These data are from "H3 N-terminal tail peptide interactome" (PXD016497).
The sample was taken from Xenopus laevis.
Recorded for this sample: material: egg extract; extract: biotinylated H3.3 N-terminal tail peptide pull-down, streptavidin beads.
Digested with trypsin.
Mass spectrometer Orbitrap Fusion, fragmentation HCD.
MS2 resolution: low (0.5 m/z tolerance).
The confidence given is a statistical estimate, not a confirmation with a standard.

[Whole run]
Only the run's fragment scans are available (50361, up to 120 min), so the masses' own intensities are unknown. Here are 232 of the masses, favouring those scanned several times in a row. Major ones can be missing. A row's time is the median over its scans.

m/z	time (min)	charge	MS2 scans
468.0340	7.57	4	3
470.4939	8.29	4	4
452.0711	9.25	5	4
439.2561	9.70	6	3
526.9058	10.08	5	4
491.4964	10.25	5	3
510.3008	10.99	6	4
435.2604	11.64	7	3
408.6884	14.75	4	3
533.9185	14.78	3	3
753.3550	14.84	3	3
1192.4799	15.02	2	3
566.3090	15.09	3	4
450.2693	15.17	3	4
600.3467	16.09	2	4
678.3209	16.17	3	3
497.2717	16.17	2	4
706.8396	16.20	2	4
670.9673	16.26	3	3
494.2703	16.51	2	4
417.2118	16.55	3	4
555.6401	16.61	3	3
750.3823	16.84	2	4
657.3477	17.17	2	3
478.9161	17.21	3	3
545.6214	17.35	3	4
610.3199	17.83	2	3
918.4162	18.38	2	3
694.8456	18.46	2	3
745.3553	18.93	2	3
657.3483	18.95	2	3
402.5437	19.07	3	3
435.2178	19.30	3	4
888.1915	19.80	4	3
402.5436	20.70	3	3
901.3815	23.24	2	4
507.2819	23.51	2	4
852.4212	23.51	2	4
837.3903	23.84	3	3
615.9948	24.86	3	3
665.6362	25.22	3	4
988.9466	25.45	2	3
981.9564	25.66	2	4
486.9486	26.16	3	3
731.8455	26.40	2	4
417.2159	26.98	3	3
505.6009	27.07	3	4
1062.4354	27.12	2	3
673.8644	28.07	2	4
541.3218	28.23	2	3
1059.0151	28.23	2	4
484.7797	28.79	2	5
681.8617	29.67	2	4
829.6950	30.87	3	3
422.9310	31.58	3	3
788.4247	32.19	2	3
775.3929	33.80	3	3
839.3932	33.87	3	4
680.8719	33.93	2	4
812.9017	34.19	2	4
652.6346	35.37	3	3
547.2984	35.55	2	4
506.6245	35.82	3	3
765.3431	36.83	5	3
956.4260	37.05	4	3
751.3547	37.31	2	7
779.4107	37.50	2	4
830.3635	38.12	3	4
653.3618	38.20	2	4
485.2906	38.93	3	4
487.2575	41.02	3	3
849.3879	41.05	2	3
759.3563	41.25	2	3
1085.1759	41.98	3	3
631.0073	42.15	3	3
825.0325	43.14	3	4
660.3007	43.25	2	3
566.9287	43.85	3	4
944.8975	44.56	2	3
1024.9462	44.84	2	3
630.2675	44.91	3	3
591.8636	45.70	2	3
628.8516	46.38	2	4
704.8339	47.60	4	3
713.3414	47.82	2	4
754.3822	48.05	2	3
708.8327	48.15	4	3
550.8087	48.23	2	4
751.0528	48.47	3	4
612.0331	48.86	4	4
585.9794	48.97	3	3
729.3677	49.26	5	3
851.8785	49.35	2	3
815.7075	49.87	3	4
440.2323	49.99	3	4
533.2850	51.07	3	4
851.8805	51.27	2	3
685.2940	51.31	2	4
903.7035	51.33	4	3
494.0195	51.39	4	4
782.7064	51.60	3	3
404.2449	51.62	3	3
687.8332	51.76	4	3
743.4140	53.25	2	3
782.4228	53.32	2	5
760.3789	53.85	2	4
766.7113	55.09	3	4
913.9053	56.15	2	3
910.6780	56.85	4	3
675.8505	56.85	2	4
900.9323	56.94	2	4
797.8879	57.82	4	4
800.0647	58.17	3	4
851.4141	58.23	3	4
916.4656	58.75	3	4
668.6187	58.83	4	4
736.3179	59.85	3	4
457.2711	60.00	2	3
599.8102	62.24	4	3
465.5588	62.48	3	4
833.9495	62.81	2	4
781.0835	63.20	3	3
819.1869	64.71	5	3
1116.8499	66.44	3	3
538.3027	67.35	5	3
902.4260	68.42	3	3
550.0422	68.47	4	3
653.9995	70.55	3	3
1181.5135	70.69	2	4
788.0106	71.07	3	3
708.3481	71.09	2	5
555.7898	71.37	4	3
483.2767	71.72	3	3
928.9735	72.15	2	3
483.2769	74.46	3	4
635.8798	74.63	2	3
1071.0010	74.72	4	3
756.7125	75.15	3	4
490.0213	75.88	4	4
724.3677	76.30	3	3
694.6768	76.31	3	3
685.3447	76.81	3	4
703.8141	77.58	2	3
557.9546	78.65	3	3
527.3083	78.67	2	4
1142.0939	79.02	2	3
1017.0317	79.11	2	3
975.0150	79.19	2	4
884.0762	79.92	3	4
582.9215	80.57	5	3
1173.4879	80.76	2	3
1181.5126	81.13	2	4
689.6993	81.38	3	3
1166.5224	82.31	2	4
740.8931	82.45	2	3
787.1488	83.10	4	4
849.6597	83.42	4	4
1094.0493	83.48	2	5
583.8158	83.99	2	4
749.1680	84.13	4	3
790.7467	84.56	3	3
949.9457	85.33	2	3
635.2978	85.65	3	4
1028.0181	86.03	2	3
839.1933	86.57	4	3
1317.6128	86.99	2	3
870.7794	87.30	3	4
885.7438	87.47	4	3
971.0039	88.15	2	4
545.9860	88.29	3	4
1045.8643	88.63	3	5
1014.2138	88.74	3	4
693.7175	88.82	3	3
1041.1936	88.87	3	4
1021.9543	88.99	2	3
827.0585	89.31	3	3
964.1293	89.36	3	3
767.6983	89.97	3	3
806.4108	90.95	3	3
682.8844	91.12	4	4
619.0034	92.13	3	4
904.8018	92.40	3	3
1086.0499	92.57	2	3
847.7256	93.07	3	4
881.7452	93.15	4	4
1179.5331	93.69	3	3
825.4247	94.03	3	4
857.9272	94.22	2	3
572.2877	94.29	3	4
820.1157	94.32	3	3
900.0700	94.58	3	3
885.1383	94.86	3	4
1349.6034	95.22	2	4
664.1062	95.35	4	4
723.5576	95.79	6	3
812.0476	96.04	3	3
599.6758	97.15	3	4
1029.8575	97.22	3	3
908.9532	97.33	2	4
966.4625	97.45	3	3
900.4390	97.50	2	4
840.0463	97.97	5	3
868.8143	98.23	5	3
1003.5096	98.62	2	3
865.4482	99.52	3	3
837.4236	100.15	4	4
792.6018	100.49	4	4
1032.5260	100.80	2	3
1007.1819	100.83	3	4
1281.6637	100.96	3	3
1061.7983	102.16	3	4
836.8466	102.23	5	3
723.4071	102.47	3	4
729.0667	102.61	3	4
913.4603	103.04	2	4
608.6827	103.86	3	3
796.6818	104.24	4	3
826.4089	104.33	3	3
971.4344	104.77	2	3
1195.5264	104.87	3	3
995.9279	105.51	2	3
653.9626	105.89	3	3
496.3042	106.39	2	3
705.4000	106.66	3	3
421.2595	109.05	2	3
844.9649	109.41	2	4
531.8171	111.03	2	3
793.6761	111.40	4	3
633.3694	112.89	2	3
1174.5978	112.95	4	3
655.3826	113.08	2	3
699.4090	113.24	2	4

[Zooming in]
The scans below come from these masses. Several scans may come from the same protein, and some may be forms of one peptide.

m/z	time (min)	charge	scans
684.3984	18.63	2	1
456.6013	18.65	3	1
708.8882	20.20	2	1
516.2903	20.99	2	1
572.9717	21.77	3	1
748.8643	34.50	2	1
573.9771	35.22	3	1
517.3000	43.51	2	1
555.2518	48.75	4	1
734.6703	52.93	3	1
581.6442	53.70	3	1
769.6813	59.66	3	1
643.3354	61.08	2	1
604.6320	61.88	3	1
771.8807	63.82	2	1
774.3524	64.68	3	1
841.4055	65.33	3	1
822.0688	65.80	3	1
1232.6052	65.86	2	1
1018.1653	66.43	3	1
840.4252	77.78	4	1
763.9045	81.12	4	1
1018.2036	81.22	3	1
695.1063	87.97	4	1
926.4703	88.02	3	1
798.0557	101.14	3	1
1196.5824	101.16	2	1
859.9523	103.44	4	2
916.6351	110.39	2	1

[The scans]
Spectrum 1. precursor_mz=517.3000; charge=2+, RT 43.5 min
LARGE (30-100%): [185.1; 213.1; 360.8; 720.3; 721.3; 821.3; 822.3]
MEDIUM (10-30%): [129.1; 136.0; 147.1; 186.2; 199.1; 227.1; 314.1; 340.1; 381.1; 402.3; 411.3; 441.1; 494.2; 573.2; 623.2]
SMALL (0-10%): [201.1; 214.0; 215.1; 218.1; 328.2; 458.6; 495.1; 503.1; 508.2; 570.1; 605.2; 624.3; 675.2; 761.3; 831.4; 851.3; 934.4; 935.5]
Match: VLTPELYAK
Certainty: 99%
Competing matches: none
Source protein: creatine kinase (ckb.L, A0A974C888)
Peak identities: 129.1: y1-H2O | 136.0: imm. Y | 147.1: y1 | 185.1: a2 | 201.1: y2-NH3 | 213.1: b2 | 218.1: y2 | 314.1: b3 | 360.8: y6(2+) | 381.1: y3 | 402.3: y7-H2O(2+) | 411.3: y7(2+) or b4 | 494.2: y4 | 508.2: parent-H2O(2+) | 605.2: y5-H2O | 623.2: y5 | 720.3: y6 | 821.3: y7 | 822.3: y7 isotope | 934.4: y8

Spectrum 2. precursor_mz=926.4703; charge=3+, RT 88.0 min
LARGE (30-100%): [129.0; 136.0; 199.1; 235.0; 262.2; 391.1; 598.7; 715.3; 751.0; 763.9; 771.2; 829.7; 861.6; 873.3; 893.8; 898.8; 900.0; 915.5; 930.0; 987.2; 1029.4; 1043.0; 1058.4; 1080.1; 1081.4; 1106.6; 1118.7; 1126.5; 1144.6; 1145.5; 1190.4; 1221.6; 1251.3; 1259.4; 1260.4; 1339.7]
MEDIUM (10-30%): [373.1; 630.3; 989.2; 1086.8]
Match: NFEVKADDLEPIEELGRGAYGVVEK
Certainty: 99%
Competing matches: none
Source protein: mitogen-activated protein kinase kinase (XELAEV_18046393mg, A0A974BSV6)
Peak identities: 129.0: y1-H2O | 136.0: imm. Y | 262.2: b2 | 373.1: b3-H2O | 391.1: b3 | 630.3: b11(2+) or y12-H2O(2+) | 751.0: b13(2+) | 873.3: y16(2+) | 930.0: y17(2+) | 1043.0: b19(2+) | 1144.6: y21(2+)

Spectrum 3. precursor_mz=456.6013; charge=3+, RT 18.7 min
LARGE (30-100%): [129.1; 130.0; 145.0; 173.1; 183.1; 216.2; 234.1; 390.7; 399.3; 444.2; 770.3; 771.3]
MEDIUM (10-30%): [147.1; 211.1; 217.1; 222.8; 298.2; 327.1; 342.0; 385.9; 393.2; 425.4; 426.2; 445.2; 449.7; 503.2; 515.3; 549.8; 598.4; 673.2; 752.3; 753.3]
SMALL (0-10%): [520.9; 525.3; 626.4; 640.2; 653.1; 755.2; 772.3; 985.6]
Match: TAPLSKPSAAPLSK
Certainty: 99%
Competing matches: none
Source protein: Microtubule-associated protein (map4.S, A0A8J1L2M5)
Peak identities: 129.1: y1-H2O | 145.0: a2 | 147.1: y1 | 173.1: b2 | 222.8: y4(2+) | 234.1: y2 | 385.9: y8(2+) | 399.3: y12(3+) | 426.2: y4-H2O | 444.2: y4 | 445.2: y4 isotope | 449.7: y9(2+) | 515.3: y5 | 549.8: y11(2+) | 598.4: b6 or y12(2+) | 673.2: y7 | 770.3: y8 | 771.3: y8 isotope | 985.6: y10

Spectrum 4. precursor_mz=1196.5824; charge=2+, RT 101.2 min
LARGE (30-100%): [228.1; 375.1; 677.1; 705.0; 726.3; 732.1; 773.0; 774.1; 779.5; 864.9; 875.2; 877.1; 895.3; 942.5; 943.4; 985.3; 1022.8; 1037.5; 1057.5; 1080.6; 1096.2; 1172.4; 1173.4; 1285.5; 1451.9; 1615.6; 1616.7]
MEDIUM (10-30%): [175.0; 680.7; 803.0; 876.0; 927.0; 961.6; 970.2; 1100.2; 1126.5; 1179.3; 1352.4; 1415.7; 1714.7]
Match: VQTDSFVSNELDDPDELILSR
Certainty: 99%
Competing matches: none
Source protein: Translation initiation factor eIF2B subunit delta (eif2b4.L, A0A8J1KPQ8)
Peak identities: 175.0: y1 | 228.1: b2 | 375.1: y3 | 942.5: y8 | 943.4: y8 isotope | 1057.5: y9 | 1172.4: y10 | 1285.5: y11 | 1615.6: y14 | 1616.7: y14 isotope | 1714.7: y15

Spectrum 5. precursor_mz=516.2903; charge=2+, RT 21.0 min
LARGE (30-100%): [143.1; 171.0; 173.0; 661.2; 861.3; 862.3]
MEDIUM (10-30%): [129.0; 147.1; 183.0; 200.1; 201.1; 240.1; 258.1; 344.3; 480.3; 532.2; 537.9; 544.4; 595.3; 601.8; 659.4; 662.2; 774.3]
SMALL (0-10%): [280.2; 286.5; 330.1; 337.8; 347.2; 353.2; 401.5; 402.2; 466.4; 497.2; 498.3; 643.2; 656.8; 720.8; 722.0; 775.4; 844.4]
Match: AVSIEGQTVK
Certainty: 99%
Competing matches: none
Source protein: Translation initiation factor eIF2B subunit delta (eif2b4.L, A0A8J1KPQ8)
Peak identities: 129.0: y1-H2O | 143.1: a2 | 147.1: y1 | 171.0: b2 | 240.1: b3-H2O | 258.1: b3 | 330.1: y3-NH3 | 347.2: y3 | 353.2: b4-H2O | 532.2: y5 | 643.2: y6-H2O | 661.2: y6 | 662.2: y6 isotope | 774.3: y7 | 775.4: y7 isotope | 844.4: y8-NH3 | 861.3: y8 | 862.3: y8 isotope

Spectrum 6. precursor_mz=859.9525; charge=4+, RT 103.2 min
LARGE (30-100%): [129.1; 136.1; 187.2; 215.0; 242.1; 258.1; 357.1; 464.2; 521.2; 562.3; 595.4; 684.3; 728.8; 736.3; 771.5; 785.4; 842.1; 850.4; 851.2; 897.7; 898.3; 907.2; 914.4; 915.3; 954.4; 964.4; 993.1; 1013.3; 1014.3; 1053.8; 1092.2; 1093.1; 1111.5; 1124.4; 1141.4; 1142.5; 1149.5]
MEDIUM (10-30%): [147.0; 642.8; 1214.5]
Match: TLAAIKEQSGDVKEAASILQELQVETYGSMVK
Certainty: 99%
Competing matches: none
Source protein: 26S proteasome non-ATPase regulatory subunit 12 (Psmd12, Q7ZTL2)
Peak identities: 136.1: imm. Y | 147.0: y1 | 215.0: b2 | 258.1: a3 | 357.1: b4 | 464.2: y4 | 521.2: y5 | 642.8: b19(3+) | 684.3: y6 | 771.5: b15(2+) | 785.4: y7 | 850.4: b17(2+) | 907.2: b18(2+) | 914.4: y8 | 915.3: y8 isotope | 1013.3: y9 | 1092.2: b21(2+) | 1141.4: y10

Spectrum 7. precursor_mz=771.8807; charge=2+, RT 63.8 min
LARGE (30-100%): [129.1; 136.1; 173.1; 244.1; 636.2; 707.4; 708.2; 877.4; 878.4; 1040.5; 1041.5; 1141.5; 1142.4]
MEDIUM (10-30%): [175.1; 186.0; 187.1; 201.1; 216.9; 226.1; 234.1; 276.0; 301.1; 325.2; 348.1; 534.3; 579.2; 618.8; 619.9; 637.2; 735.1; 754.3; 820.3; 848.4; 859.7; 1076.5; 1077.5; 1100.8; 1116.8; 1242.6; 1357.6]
Match: ANDTTYGLAGGVFTR
Certainty: 99%
Competing matches: none
Source protein: Aldehyde dehydrogenase 9 family member A1 S homeolog (aldh9a1.S, Q7ZXX4)
Peak identities: 136.1: imm. Y | 175.1: y1 | 186.0: b2 | 276.0: y2 | 301.1: b3 | 579.2: y5 | 636.2: y6 | 637.2: y6 isotope | 707.4: y7 | 820.3: y8 | 877.4: y9 | 878.4: y9 isotope | 1040.5: y10 | 1041.5: y10 isotope | 1141.5: y11 | 1142.4: y11 isotope | 1242.6: y12 | 1357.6: y13

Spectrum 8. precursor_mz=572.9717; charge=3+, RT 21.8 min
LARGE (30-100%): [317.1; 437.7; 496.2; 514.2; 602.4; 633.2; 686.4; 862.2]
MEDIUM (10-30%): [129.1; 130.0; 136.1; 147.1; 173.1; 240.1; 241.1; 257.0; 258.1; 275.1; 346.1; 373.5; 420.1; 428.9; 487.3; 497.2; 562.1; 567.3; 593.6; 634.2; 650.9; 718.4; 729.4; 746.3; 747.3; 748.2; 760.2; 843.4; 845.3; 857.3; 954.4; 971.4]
Match: RLPEHIQVDDPAAQK
Certainty: 99%
Competing matches: none
Source protein: Translation initiation factor eIF2B subunit delta (eif2b4.L, A0A8J1KPQ8)
Peak identities: 129.1: a1 or y1-H2O | 147.1: y1 | 258.1: y2-NH3 or y5(2+) | 275.1: y2 | 317.1: b5(2+) | 346.1: y3 | 437.7: b7(2+) | 487.3: b8(2+) | 496.2: b4 | 514.2: y5 | 602.4: b10(2+) | 633.2: b5 | 634.2: b5 isotope | 650.9: b11(2+) | 686.4: b12(2+) | 718.4: a6 | 729.4: b6-NH3 | 746.3: b6 | 843.4: y8 | 954.4: y9-NH3 | 971.4: y9

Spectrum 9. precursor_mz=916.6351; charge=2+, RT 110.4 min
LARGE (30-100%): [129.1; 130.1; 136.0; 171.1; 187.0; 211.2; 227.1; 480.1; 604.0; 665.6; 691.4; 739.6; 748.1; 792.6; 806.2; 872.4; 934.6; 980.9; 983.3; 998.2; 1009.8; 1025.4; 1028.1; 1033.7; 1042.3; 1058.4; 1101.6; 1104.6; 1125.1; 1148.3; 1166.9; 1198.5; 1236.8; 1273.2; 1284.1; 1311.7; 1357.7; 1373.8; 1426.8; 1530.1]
Match: no reliable match

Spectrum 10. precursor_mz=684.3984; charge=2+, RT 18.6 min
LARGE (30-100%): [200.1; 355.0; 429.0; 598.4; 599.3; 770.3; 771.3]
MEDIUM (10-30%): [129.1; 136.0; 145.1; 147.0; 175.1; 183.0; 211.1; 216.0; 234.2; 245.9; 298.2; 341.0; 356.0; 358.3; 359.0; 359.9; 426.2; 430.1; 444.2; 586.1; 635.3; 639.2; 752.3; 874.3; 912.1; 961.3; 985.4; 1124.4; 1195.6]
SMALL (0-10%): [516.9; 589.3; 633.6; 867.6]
The same neutral mass as scan 3, in a different charge state and at about the same time. Recurring here: that scan's y1, y2, y4, y8 and y10.
Match: TAPLSKPSAAPLSK
Certainty: 99%
Competing matches: none
Source protein: Microtubule-associated protein (map4.S, A0A8J1L2M5)
Peak identities: 129.1: y1-H2O | 145.1: a2 | 147.0: y1 | 216.0: y2-H2O | 234.2: y2 | 426.2: y4-H2O | 444.2: y4 | 586.1: y6 | 598.4: b6 | 599.3: b6 isotope | 752.3: y8-H2O | 770.3: y8 | 771.3: y8 isotope | 985.4: y10 | 1195.6: y12

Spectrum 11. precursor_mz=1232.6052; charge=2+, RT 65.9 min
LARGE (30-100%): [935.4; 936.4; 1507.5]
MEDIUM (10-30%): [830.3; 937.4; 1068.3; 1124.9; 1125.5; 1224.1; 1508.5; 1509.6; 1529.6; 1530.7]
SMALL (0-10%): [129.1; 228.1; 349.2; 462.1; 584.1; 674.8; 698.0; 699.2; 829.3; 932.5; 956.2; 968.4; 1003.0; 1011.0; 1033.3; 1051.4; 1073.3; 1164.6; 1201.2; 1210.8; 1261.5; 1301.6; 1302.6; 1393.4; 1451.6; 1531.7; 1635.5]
Match: TDINSANLKGGDDLDPNYVLSSR
Certainty: 90%
Competing matches: none
Source protein: creatine kinase (ckb.L, A0A974C888)
Peak identities: 349.2: y3 | 462.1: y4 | 584.1: b6-H2O | 699.2: b7-NH3 | 829.3: b8 | 935.4: y8 | 936.4: y8 isotope | 1011.0: y19(2+) | 1033.3: y9-NH3 | 1068.3: y20(2+) | 1124.9: y21(2+) | 1261.5: y11-NH3 | 1301.6: b13 | 1302.6: b13 isotope | 1393.4: y12 | 1507.5: y14 | 1508.5: y14 isotope | 1529.6: b15 | 1530.7: b15 isotope

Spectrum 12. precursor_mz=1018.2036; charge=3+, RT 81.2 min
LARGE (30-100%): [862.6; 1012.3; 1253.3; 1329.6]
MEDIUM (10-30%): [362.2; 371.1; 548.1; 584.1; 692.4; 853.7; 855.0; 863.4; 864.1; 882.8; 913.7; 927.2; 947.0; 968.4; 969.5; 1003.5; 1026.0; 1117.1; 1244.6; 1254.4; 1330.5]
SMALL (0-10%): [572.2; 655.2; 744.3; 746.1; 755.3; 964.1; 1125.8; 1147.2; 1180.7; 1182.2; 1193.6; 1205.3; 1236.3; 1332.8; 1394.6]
Match: VDRLAGIINFQRPKDPNDLLNDWSQK
Certainty: 90%
Competing matches: none
Source protein: 26S proteasome non-ATPase regulatory subunit 12 (Psmd12, Q7ZTL2)
Peak identities: 362.2: y3 | 371.1: b3 | 548.1: y4 | 692.4: b12(2+) | 862.6: b15(2+) | 913.7: y15(2+) | 947.0: y24(3+) | 968.4: y16-H2O(2+) or b17(2+) | 1003.5: y8 | 1012.3: parent-H2O(3+) | 1026.0: b18(2+) | 1244.6: b22-NH3(2+) or b22-H2O(2+) | 1253.3: b22(2+) | 1329.6: y11 | 1330.5: y11 isotope | 1332.8: y23-H2O(2+)

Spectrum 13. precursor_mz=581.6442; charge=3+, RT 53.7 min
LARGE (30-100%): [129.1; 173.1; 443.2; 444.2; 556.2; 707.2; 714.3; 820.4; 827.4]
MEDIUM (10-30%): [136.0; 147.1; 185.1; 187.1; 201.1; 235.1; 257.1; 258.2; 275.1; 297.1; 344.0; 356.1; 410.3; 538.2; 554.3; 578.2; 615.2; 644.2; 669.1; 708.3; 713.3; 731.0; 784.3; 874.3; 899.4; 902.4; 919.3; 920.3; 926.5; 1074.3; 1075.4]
Match: SLEKGESIDDLIPAQK
Certainty: 99%
Competing matches: none
Source protein: creatine kinase (ckb.L, A0A974C888)
Peak identities: 129.1: y1-H2O | 147.1: y1 | 173.1: a2 | 201.1: b2 | 257.1: y2-H2O | 258.2: b5(2+) or y2-NH3 | 275.1: y2 | 443.2: y4 | 444.2: y4 isotope | 538.2: y5-H2O or b10(2+) | 556.2: y5 | 615.2: y11(2+) | 644.2: b6 | 707.2: y13(2+) | 713.3: b7-H2O | 714.3: b7-NH3 | 784.3: y7 | 899.4: y8 | 1074.3: b10 | 1075.4: b10 isotope

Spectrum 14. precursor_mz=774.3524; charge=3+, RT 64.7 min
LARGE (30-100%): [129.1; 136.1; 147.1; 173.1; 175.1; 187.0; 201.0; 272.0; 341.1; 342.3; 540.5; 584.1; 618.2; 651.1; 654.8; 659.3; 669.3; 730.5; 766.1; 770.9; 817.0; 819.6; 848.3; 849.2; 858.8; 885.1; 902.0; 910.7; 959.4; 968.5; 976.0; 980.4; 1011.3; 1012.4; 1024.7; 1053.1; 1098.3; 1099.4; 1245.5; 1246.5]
Match: EGSLDSTATDVFSYTEEGEKR
Certainty: 99%
Competing matches: none
Source protein: a variant or close relative of 26S proteasome non-ATPase regulatory subunit 12 (Psmd12, Q7ZTL2)
Peak identities: 136.1: imm. Y | 175.1: y1 | 187.0: b2 | 618.2: y5 | 730.5: y12(2+) | 848.3: y7 | 910.7: y16(2+) | 1011.3: y8 | 1024.7: y18(2+) | 1098.3: y9 | 1245.5: y10 | 1246.5: y10 isotope

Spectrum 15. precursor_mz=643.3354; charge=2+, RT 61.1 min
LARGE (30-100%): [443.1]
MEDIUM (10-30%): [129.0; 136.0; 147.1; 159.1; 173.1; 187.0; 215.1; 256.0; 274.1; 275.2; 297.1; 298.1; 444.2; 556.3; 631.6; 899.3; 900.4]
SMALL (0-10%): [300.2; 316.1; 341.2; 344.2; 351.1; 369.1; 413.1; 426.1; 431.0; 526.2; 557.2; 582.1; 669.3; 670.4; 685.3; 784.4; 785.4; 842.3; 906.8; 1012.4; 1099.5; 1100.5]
Compared with scan 13, the neutral mass is about 457.25 Da lighter. Shared peaks include scan 13's y1, y4, y5 and y7. Shifted by that mass: that scan's b6 to 187.0 (b2 here).
Match: GESIDDLIPAQK
Certainty: 99%
Competing matches: none
Source protein: creatine kinase (ckb.L, A0A974C888)
Peak identities: 129.0: y1-H2O | 147.1: y1 | 159.1: a2 | 187.0: b2 | 256.0: b3-H2O | 274.1: b3 | 369.1: b4-H2O | 426.1: y4-NH3 | 443.1: y4 | 444.2: y4 isotope | 556.3: y5 | 557.2: y5 isotope | 669.3: y6 | 784.4: y7 | 1099.5: y10

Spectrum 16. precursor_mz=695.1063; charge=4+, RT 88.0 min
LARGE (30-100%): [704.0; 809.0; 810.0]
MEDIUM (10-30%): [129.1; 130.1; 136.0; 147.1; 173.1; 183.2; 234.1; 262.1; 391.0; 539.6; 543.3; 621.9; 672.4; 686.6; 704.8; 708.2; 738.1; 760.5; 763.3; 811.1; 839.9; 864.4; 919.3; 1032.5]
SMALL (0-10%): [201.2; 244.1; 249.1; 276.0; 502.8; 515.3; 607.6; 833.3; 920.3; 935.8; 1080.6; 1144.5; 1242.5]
Match: NFEVKADDLEPIEELGRGAYGVVEK
Certainty: 90%
Competing matches: none
Source protein: mitogen-activated protein kinase kinase (XELAEV_18046393mg, A0A974BSV6)
Peak identities: 129.1: y1-H2O | 136.0: imm. Y | 147.1: y1 | 234.1: a2 | 244.1: b2-H2O | 262.1: b2 | 276.0: y2 | 391.0: b3 | 539.6: y15(3+) | 686.6: b12(2+) | 704.0: y13(2+) | 760.5: y14(2+) | 809.0: y15(2+) | 864.4: y16-H2O(2+) | 919.3: b8 | 920.3: b8 isotope | 1032.5: b9 | 1080.6: y20(2+) | 1144.5: b10-NH3 or y21(2+)

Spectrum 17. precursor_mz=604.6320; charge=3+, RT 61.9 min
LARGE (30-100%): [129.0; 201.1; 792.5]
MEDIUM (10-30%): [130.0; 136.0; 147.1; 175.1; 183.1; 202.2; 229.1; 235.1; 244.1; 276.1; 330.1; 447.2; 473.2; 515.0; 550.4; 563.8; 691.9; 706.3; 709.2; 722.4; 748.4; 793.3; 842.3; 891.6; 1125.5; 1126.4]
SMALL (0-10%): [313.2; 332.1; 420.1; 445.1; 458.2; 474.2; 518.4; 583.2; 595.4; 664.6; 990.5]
Match: DLAEEEPHLVEQFQK
Certainty: 99%
Competing matches: none
Source protein: Peroxisomal biogenesis factor 19 (pex19.S, Q5PPS3)
Peak identities: 129.0: y1-H2O | 147.1: y1 | 201.1: a2 | 229.1: b2 | 515.0: y8(2+) | 550.4: y4 | 563.8: y9(2+) | 792.5: y13(2+) | 891.6: y7 | 1125.5: y9

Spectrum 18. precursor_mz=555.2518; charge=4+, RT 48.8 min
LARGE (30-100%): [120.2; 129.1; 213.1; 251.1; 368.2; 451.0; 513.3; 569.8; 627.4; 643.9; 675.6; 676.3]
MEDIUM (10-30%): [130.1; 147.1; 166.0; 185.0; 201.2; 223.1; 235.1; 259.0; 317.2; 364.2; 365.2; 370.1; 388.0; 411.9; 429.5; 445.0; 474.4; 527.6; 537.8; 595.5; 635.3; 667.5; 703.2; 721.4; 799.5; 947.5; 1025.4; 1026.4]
Match: FSVEEEFPDLSAHNNHM(+15.99)AK
Certainty: 99%
Competing matches: none
Source protein: a variant or close relative of creatine kinase (ckb.L, A0A974C888)
Peak identities: 120.2: imm. F | 129.1: y1-H2O | 147.1: y1 | 201.2: y2-NH3 | 235.1: b2 | 451.0: y12(3+) | 513.3: y9(2+) | 569.8: y10(2+) | 627.4: y11(2+) | 675.6: y12(2+) | 703.2: b6-H2O | 721.4: b6 | 947.5: b8-H2O | 1025.4: y9

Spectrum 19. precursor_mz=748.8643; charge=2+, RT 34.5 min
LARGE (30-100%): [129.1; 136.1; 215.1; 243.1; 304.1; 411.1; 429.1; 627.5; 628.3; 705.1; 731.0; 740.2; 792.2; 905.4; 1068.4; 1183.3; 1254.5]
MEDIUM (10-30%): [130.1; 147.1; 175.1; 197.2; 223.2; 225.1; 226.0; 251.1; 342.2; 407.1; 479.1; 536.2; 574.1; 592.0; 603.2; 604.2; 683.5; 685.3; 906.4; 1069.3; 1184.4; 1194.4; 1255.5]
Match: EIADYLSTGKDER
Certainty: 99%
Competing matches: none
Source protein: IST1 homolog (ist1.L, A0A1L8GKU1)
Peak identities: 136.1: imm. Y | 175.1: y1 | 215.1: a2 | 225.1: b2-H2O | 243.1: b2 | 304.1: y2 | 411.1: b4-H2O | 429.1: b4 | 574.1: b5-H2O | 592.0: b5 | 604.2: y5 | 627.5: y11(2+) | 705.1: y6 | 740.2: parent-H2O(2+) | 792.2: y7 | 905.4: y8 | 906.4: y8 isotope | 1068.4: y9 | 1069.3: y9 isotope | 1183.3: y10 | 1184.4: y10 isotope | 1254.5: y11 | 1255.5: y11 isotope

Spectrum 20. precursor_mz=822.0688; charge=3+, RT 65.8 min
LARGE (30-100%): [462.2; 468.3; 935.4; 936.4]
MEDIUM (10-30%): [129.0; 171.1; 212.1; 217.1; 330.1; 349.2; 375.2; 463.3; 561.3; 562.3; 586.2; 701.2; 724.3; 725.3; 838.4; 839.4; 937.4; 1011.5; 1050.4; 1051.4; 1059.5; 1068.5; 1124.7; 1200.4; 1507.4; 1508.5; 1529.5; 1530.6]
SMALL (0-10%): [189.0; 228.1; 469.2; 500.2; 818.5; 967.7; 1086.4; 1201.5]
Same neutral mass as scan 11, in a different charge state and at about the same time. Shared peaks include scan 11's b15, y3, y4, y8 and y21(2+).
Match: TDINSANLKGGDDLDPNYVLSSR
Certainty: 99%
Competing matches: none
Source protein: creatine kinase (ckb.L, A0A974C888)
Peak identities: 189.0: a2 | 217.1: b2 | 330.1: b3 | 349.2: y3 | 462.2: y4 | 463.3: y4 isotope | 468.3: y8(2+) | 561.3: y5 | 562.3: y5 isotope | 724.3: y6 | 725.3: y6 isotope | 818.5: y15(2+) | 838.4: y7 | 935.4: y8 | 936.4: y8 isotope | 967.7: y18(2+) | 1050.4: y9 | 1059.5: y20-NH3(2+) or y20-H2O(2+) | 1124.7: y21(2+) | 1529.5: b15 | 1530.6: b15 isotope

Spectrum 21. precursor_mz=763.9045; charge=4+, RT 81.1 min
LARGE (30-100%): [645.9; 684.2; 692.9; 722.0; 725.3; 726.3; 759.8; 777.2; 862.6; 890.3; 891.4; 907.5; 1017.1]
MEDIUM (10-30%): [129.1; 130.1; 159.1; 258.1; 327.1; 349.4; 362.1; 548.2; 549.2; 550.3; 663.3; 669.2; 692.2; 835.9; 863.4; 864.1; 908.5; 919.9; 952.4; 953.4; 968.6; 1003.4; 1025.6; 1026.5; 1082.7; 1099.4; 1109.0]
The same neutral mass as scan 12, at another charge and at about the same time. Recurring here: that scan's b12(2+), b15(2+), b18(2+), y3, y4 and y8.
Match: VDRLAGIINFQRPKDPNDLLNDWSQK
Certainty: 90%
Competing matches: none
Source protein: 26S proteasome non-ATPase regulatory subunit 12 (Psmd12, Q7ZTL2)
Peak identities: 129.1: y1-H2O | 159.1: imm. W | 258.1: y2-NH3 | 362.1: y3 | 548.2: y4 | 645.9: b17(3+) | 663.3: y5 | 684.2: b18(3+) | 692.2: b12(2+) | 722.0: b19(3+) | 725.3: b7 | 777.2: y6 | 835.9: y14(2+) or b22(3+) | 862.6: b15(2+) | 890.3: y7 | 952.4: b9 | 1003.4: y8 | 1025.6: b18(2+)

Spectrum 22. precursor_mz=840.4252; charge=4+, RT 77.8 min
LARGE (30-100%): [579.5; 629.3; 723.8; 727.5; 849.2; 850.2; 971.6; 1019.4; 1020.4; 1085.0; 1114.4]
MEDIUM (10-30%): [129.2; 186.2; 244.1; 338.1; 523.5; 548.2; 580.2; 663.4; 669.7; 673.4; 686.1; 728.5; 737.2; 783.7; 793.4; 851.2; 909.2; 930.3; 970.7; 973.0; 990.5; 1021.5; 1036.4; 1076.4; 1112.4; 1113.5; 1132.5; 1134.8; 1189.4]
Match: VTHPSHGTVGGQVLTLGQGDVGQLGLGEDIMER via the M+1 peak
Certainty: 65%
Competing matches: VTHPSHGTVGGQVLTLGQ(+0.98)GDVGQLGLGEDIMER (confidence 10%); VTHPSHGTVGGQ(+0.98)VLTLGQGDVGQLGLGEDIMER (confidence 5%); VTHPSHGTVGGQVLTLGQGDVGQ(+0.98)LGLGEDIMER (confidence 5%)
The 1 Da shift has two readings: isotope or deamidation.
Source protein: Regulator of chromosome condensation (rcc1, P25183)
Peak identities under the best match: 338.1: b3 | 548.2: y4 | 579.5: b12(2+) | 629.3: b13(2+) | 663.4: y5 | 686.1: b14(2+) | 793.4: b16(2+) or b25-H2O(3+) | 849.2: y7 | 850.2: y7 isotope | 971.6: b20(2+) | 1019.4: y9 | 1020.4: y9 isotope | 1113.5: b23(2+) | 1132.5: y10 | 1189.4: b25-H2O(2+)

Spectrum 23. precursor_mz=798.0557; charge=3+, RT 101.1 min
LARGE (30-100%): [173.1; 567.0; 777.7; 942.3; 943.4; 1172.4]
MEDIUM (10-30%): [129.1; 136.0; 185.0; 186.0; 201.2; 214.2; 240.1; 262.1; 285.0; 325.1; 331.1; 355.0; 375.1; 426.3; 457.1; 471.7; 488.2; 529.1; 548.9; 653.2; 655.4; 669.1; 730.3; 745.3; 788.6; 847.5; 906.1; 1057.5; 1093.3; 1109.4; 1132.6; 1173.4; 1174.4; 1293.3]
The same neutral mass as scan 4, at another charge and at about the same time. Recurring here: scan 4's y3, y8, y9 and y10.
Match: VQTDSFVSNELDDPDELILSR
Certainty: 90%
Competing matches: none
Source protein: Translation initiation factor eIF2B subunit delta (eif2b4.L, A0A8J1KPQ8)
Peak identities: 262.1: y2 | 375.1: y3 | 471.7: y8(2+) | 488.2: y4 | 529.1: y9(2+) | 730.3: y6 | 942.3: y8 | 943.4: y8 isotope | 1057.5: y9 | 1109.4: b20(2+) | 1172.4: y10 | 1173.4: y10 isotope

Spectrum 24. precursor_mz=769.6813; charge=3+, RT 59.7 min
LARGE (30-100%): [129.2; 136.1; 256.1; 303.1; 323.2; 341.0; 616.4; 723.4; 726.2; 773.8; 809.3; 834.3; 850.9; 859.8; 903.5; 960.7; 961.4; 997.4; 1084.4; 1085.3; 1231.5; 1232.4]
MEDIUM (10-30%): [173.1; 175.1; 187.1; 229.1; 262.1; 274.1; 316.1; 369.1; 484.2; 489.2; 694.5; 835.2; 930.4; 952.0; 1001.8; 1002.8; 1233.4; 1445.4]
Match: EGSLDSTATDVFSYSEEGEKR
Certainty: 99%
Competing matches: none
Source protein: 26S proteasome non-ATPase regulatory subunit 12 (Psmd12, Q7ZTL2)
Peak identities: 136.1: imm. Y | 175.1: y1 | 187.1: b2 | 274.1: b3 | 303.1: y2 | 369.1: b4-H2O | 484.2: b5-H2O | 489.2: y4 or b10(2+) | 616.4: y10(2+) | 723.4: y12(2+) | 773.8: y13(2+) | 809.3: y14(2+) | 834.3: y7 | 835.2: y7 isotope | 859.8: y15(2+) | 903.5: y16(2+) | 952.0: y17-H2O(2+) | 960.7: y17(2+) | 997.4: y8 | 1084.4: y9 | 1085.3: y9 isotope | 1231.5: y10 | 1232.4: y10 isotope | 1445.4: y12

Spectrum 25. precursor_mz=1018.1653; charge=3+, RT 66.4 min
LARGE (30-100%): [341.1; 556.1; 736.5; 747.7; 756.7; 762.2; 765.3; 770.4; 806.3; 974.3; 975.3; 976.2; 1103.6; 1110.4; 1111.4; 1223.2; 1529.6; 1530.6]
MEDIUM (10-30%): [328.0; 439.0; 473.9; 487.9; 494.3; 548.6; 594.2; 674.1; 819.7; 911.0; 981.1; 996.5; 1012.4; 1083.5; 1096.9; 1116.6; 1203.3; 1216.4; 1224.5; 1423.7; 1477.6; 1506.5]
Match: AVSHVEFPQDIQATPETVEPAAAATESEK
Certainty: 90%
Competing matches: none
Source protein: a variant or close relative of Microtubule-associated protein (map4.S, A0A8J1L2M5)
Peak identities: 439.0: y9(2+) | 487.9: y10(2+) | 494.3: b5 | 556.1: b10(2+) | 762.2: b14(2+) | 765.3: y15(2+) | 770.4: b7 | 806.3: y8 | 974.3: y10 | 1012.4: parent-H2O(3+) | 1103.6: y11 | 1110.4: b10 | 1111.4: b10 isotope | 1529.6: y15 | 1530.6: y15 isotope

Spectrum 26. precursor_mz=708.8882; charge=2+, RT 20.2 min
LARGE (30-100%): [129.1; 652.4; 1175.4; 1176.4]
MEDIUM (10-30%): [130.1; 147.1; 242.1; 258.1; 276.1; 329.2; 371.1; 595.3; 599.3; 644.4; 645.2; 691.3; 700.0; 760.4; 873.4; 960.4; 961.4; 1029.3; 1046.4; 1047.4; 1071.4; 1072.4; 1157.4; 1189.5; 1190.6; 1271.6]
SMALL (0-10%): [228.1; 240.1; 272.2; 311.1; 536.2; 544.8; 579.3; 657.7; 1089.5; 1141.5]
Match: GAVTQSLENEKLK
Certainty: 99%
Competing matches: none
Source protein: Receptor expression-enhancing protein (LOC494868, Q5XK69)
Peak identities: 129.1: b2 | 147.1: y1 | 228.1: b3 | 242.1: y2-H2O | 311.1: b4-H2O | 329.2: b4 | 371.1: y3-NH3 | 544.8: y9(2+) | 579.3: b11(2+) | 595.3: y10(2+) | 700.0: parent-H2O(2+) | 760.4: y6 | 873.4: y7 | 960.4: y8 | 961.4: y8 isotope | 1029.3: b10 | 1071.4: y9-NH3 | 1157.4: b11 | 1189.5: y10 | 1190.6: y10 isotope | 1271.6: y11-NH3

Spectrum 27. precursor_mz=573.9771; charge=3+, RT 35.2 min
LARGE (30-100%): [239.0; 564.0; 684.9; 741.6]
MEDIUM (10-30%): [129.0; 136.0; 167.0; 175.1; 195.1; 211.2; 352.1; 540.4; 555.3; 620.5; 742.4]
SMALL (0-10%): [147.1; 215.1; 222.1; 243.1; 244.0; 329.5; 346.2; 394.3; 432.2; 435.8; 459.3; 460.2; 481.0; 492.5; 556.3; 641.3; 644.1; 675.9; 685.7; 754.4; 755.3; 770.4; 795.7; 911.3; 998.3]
Match: THLEIPLEENVNRR
Certainty: 99%
Competing matches: none
Source protein: Coiled-coil domain-containing protein 124-B (ccdc124-b, Q6DD17)
Peak identities: 175.1: y1 | 211.2: a2 | 239.0: b2 | 346.2: b6(2+) | 352.1: b3 | 481.0: b4 | 540.4: y13(3+) | 564.0: y9(2+) | 620.5: y10(2+) | 641.3: y5-NH3 | 675.9: y11-H2O(2+) | 684.9: y11(2+) | 741.6: y12(2+) | 770.4: y6-NH3

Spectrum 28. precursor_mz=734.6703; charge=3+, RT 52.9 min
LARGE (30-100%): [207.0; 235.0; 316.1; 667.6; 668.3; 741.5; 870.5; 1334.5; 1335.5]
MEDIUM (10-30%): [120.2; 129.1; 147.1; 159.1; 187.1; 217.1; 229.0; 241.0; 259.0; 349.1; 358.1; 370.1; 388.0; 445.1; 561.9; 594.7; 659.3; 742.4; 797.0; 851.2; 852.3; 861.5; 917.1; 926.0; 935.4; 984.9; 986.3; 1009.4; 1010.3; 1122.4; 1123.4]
Against scan 18, this peptide measures about 15.99 Da lighter. Recurring here: that scan's b2 and y1. Moved by the same mass, divided by the ion's charge: scan 18's y9 to 1009.4, y10(2+) to 561.9.
Match: FSVEEEFPDLSAHNNHMAK
Certainty: 99%
Competing matches: none
Source protein: a variant or close relative of creatine kinase (ckb.L, A0A974C888)
Peak identities: 129.1: y1-H2O | 147.1: y1 | 207.0: a2 | 217.1: b2-H2O | 235.0: b2 | 316.1: b3-H2O | 349.1: y3 | 445.1: b4-H2O | 561.9: y10(2+) | 659.3: y12-NH3(2+) or y12-H2O(2+) | 668.3: y12(2+) | 741.5: y13(2+) | 797.0: y14-H2O(2+) | 851.2: y7 | 861.5: y15-H2O(2+) | 870.5: y15(2+) | 926.0: y16-H2O(2+) | 935.4: y16(2+) | 984.9: y17(2+) | 1009.4: y9 | 1122.4: y10 | 1334.5: y12 | 1335.5: y12 isotope

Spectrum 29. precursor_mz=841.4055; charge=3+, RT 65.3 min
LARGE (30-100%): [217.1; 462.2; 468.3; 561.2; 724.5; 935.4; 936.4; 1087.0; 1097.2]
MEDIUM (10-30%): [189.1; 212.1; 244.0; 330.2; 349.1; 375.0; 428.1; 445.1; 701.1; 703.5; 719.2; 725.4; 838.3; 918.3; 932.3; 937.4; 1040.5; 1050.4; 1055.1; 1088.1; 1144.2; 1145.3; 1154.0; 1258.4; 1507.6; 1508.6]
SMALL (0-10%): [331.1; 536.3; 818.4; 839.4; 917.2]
Match: TDLNSENLKGGDDLDPNYVLSSR
Certainty: 99%
Competing matches: none
Source protein: a variant or close relative of creatine kinase (ckb.L, A0A974C888)
Peak identities: 217.1: b2 | 244.0: y2-H2O | 330.2: b3 | 349.1: y3 | 445.1: y4-NH3 | 462.2: y4 | 468.3: y8(2+) | 561.2: y5 | 724.5: y6 | 725.4: y6 isotope | 818.4: y15(2+) | 838.3: y7 | 839.4: y7 isotope | 918.3: y8-NH3 | 932.3: y17(2+) | 935.4: y8 | 936.4: y8 isotope | 1040.5: y19(2+) | 1050.4: y9 | 1097.2: y20(2+) | 1154.0: y21(2+) | 1507.6: y14

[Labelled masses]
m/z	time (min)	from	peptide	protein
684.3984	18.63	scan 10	TAPLSKPSAAPLSK	map4.S
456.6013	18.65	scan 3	TAPLSKPSAAPLSK	map4.S
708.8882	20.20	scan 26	GAVTQSLENEKLK	Receptor expression-enhancing protein (Q5XK69)
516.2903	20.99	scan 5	AVSIEGQTVK	eif2b4.L
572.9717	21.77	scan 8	RLPEHIQVDDPAAQK	eif2b4.L
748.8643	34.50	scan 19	EIADYLSTGKDER	ist1.L
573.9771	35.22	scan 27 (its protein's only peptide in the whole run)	THLEIPLEENVNRR	ccdc124-b (rests on one peptide)
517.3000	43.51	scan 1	VLTPELYAK	ckb.L
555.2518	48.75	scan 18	FSVEEEFPDLSAHNNHM(+15.99)AK	a variant or close relative of ckb.L
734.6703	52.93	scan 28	FSVEEEFPDLSAHNNHMAK	a variant or close relative of ckb.L
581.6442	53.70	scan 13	SLEKGESIDDLIPAQK	ckb.L
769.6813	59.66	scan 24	EGSLDSTATDVFSYSEEGEKR	Psmd12
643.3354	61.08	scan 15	GESIDDLIPAQK	ckb.L
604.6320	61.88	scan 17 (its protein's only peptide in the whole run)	DLAEEEPHLVEQFQK	pex19.S (rests on one peptide)
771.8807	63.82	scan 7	ANDTTYGLAGGVFTR	aldh9a1.S
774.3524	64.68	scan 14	EGSLDSTATDVFSYTEEGEKR	a variant or close relative of Psmd12
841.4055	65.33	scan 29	TDLNSENLKGGDDLDPNYVLSSR	a variant or close relative of ckb.L
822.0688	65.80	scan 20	TDINSANLKGGDDLDPNYVLSSR	ckb.L
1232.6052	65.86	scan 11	TDINSANLKGGDDLDPNYVLSSR	ckb.L
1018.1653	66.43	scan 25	AVSHVEFPQDIQATPETVEPAAAATESEK	a variant or close relative of map4.S
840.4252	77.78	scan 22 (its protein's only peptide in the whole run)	VTHPSHGTVGGQVLTLGQGDVGQLGLGEDIMER via the M+1 peak (uncertain)	rcc1 (rests on one peptide)
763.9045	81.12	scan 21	VDRLAGIINFQRPKDPNDLLNDWSQK	Psmd12
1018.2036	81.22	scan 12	VDRLAGIINFQRPKDPNDLLNDWSQK	Psmd12
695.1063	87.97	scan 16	NFEVKADDLEPIEELGRGAYGVVEK	mitogen-activated protein kinase kinase (A0A974BSV6)
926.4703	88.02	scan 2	NFEVKADDLEPIEELGRGAYGVVEK	mitogen-activated protein kinase kinase (A0A974BSV6)
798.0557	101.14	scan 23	VQTDSFVSNELDDPDELILSR	eif2b4.L
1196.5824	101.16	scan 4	VQTDSFVSNELDDPDELILSR	eif2b4.L
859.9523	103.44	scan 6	TLAAIKEQSGDVKEAASILQELQVETYGSMVK	Psmd12
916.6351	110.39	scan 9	unknown	-

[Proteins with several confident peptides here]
- Scans 1, 11, 13, 15, 18, 20, 28 and 29: 6 peptides of creatine kinase (ckb.L, A0A974C888) or of its close relatives.
- Scans 3, 10 and 25: 2 peptides of Microtubule-associated protein (map4.S, A0A8J1L2M5) or of its close relatives.
- Scans 4, 5, 8 and 23: 3 peptides of Translation initiation factor eIF2B subunit delta (eif2b4.L, A0A8J1KPQ8). These scans cover residues 178-202 and 510-530 of its 586 residues.
- Scans 6, 12, 14, 21 and 24: 4 peptides of 26S proteasome non-ATPase regulatory subunit 12 (Psmd12, Q7ZTL2) or of its close relatives.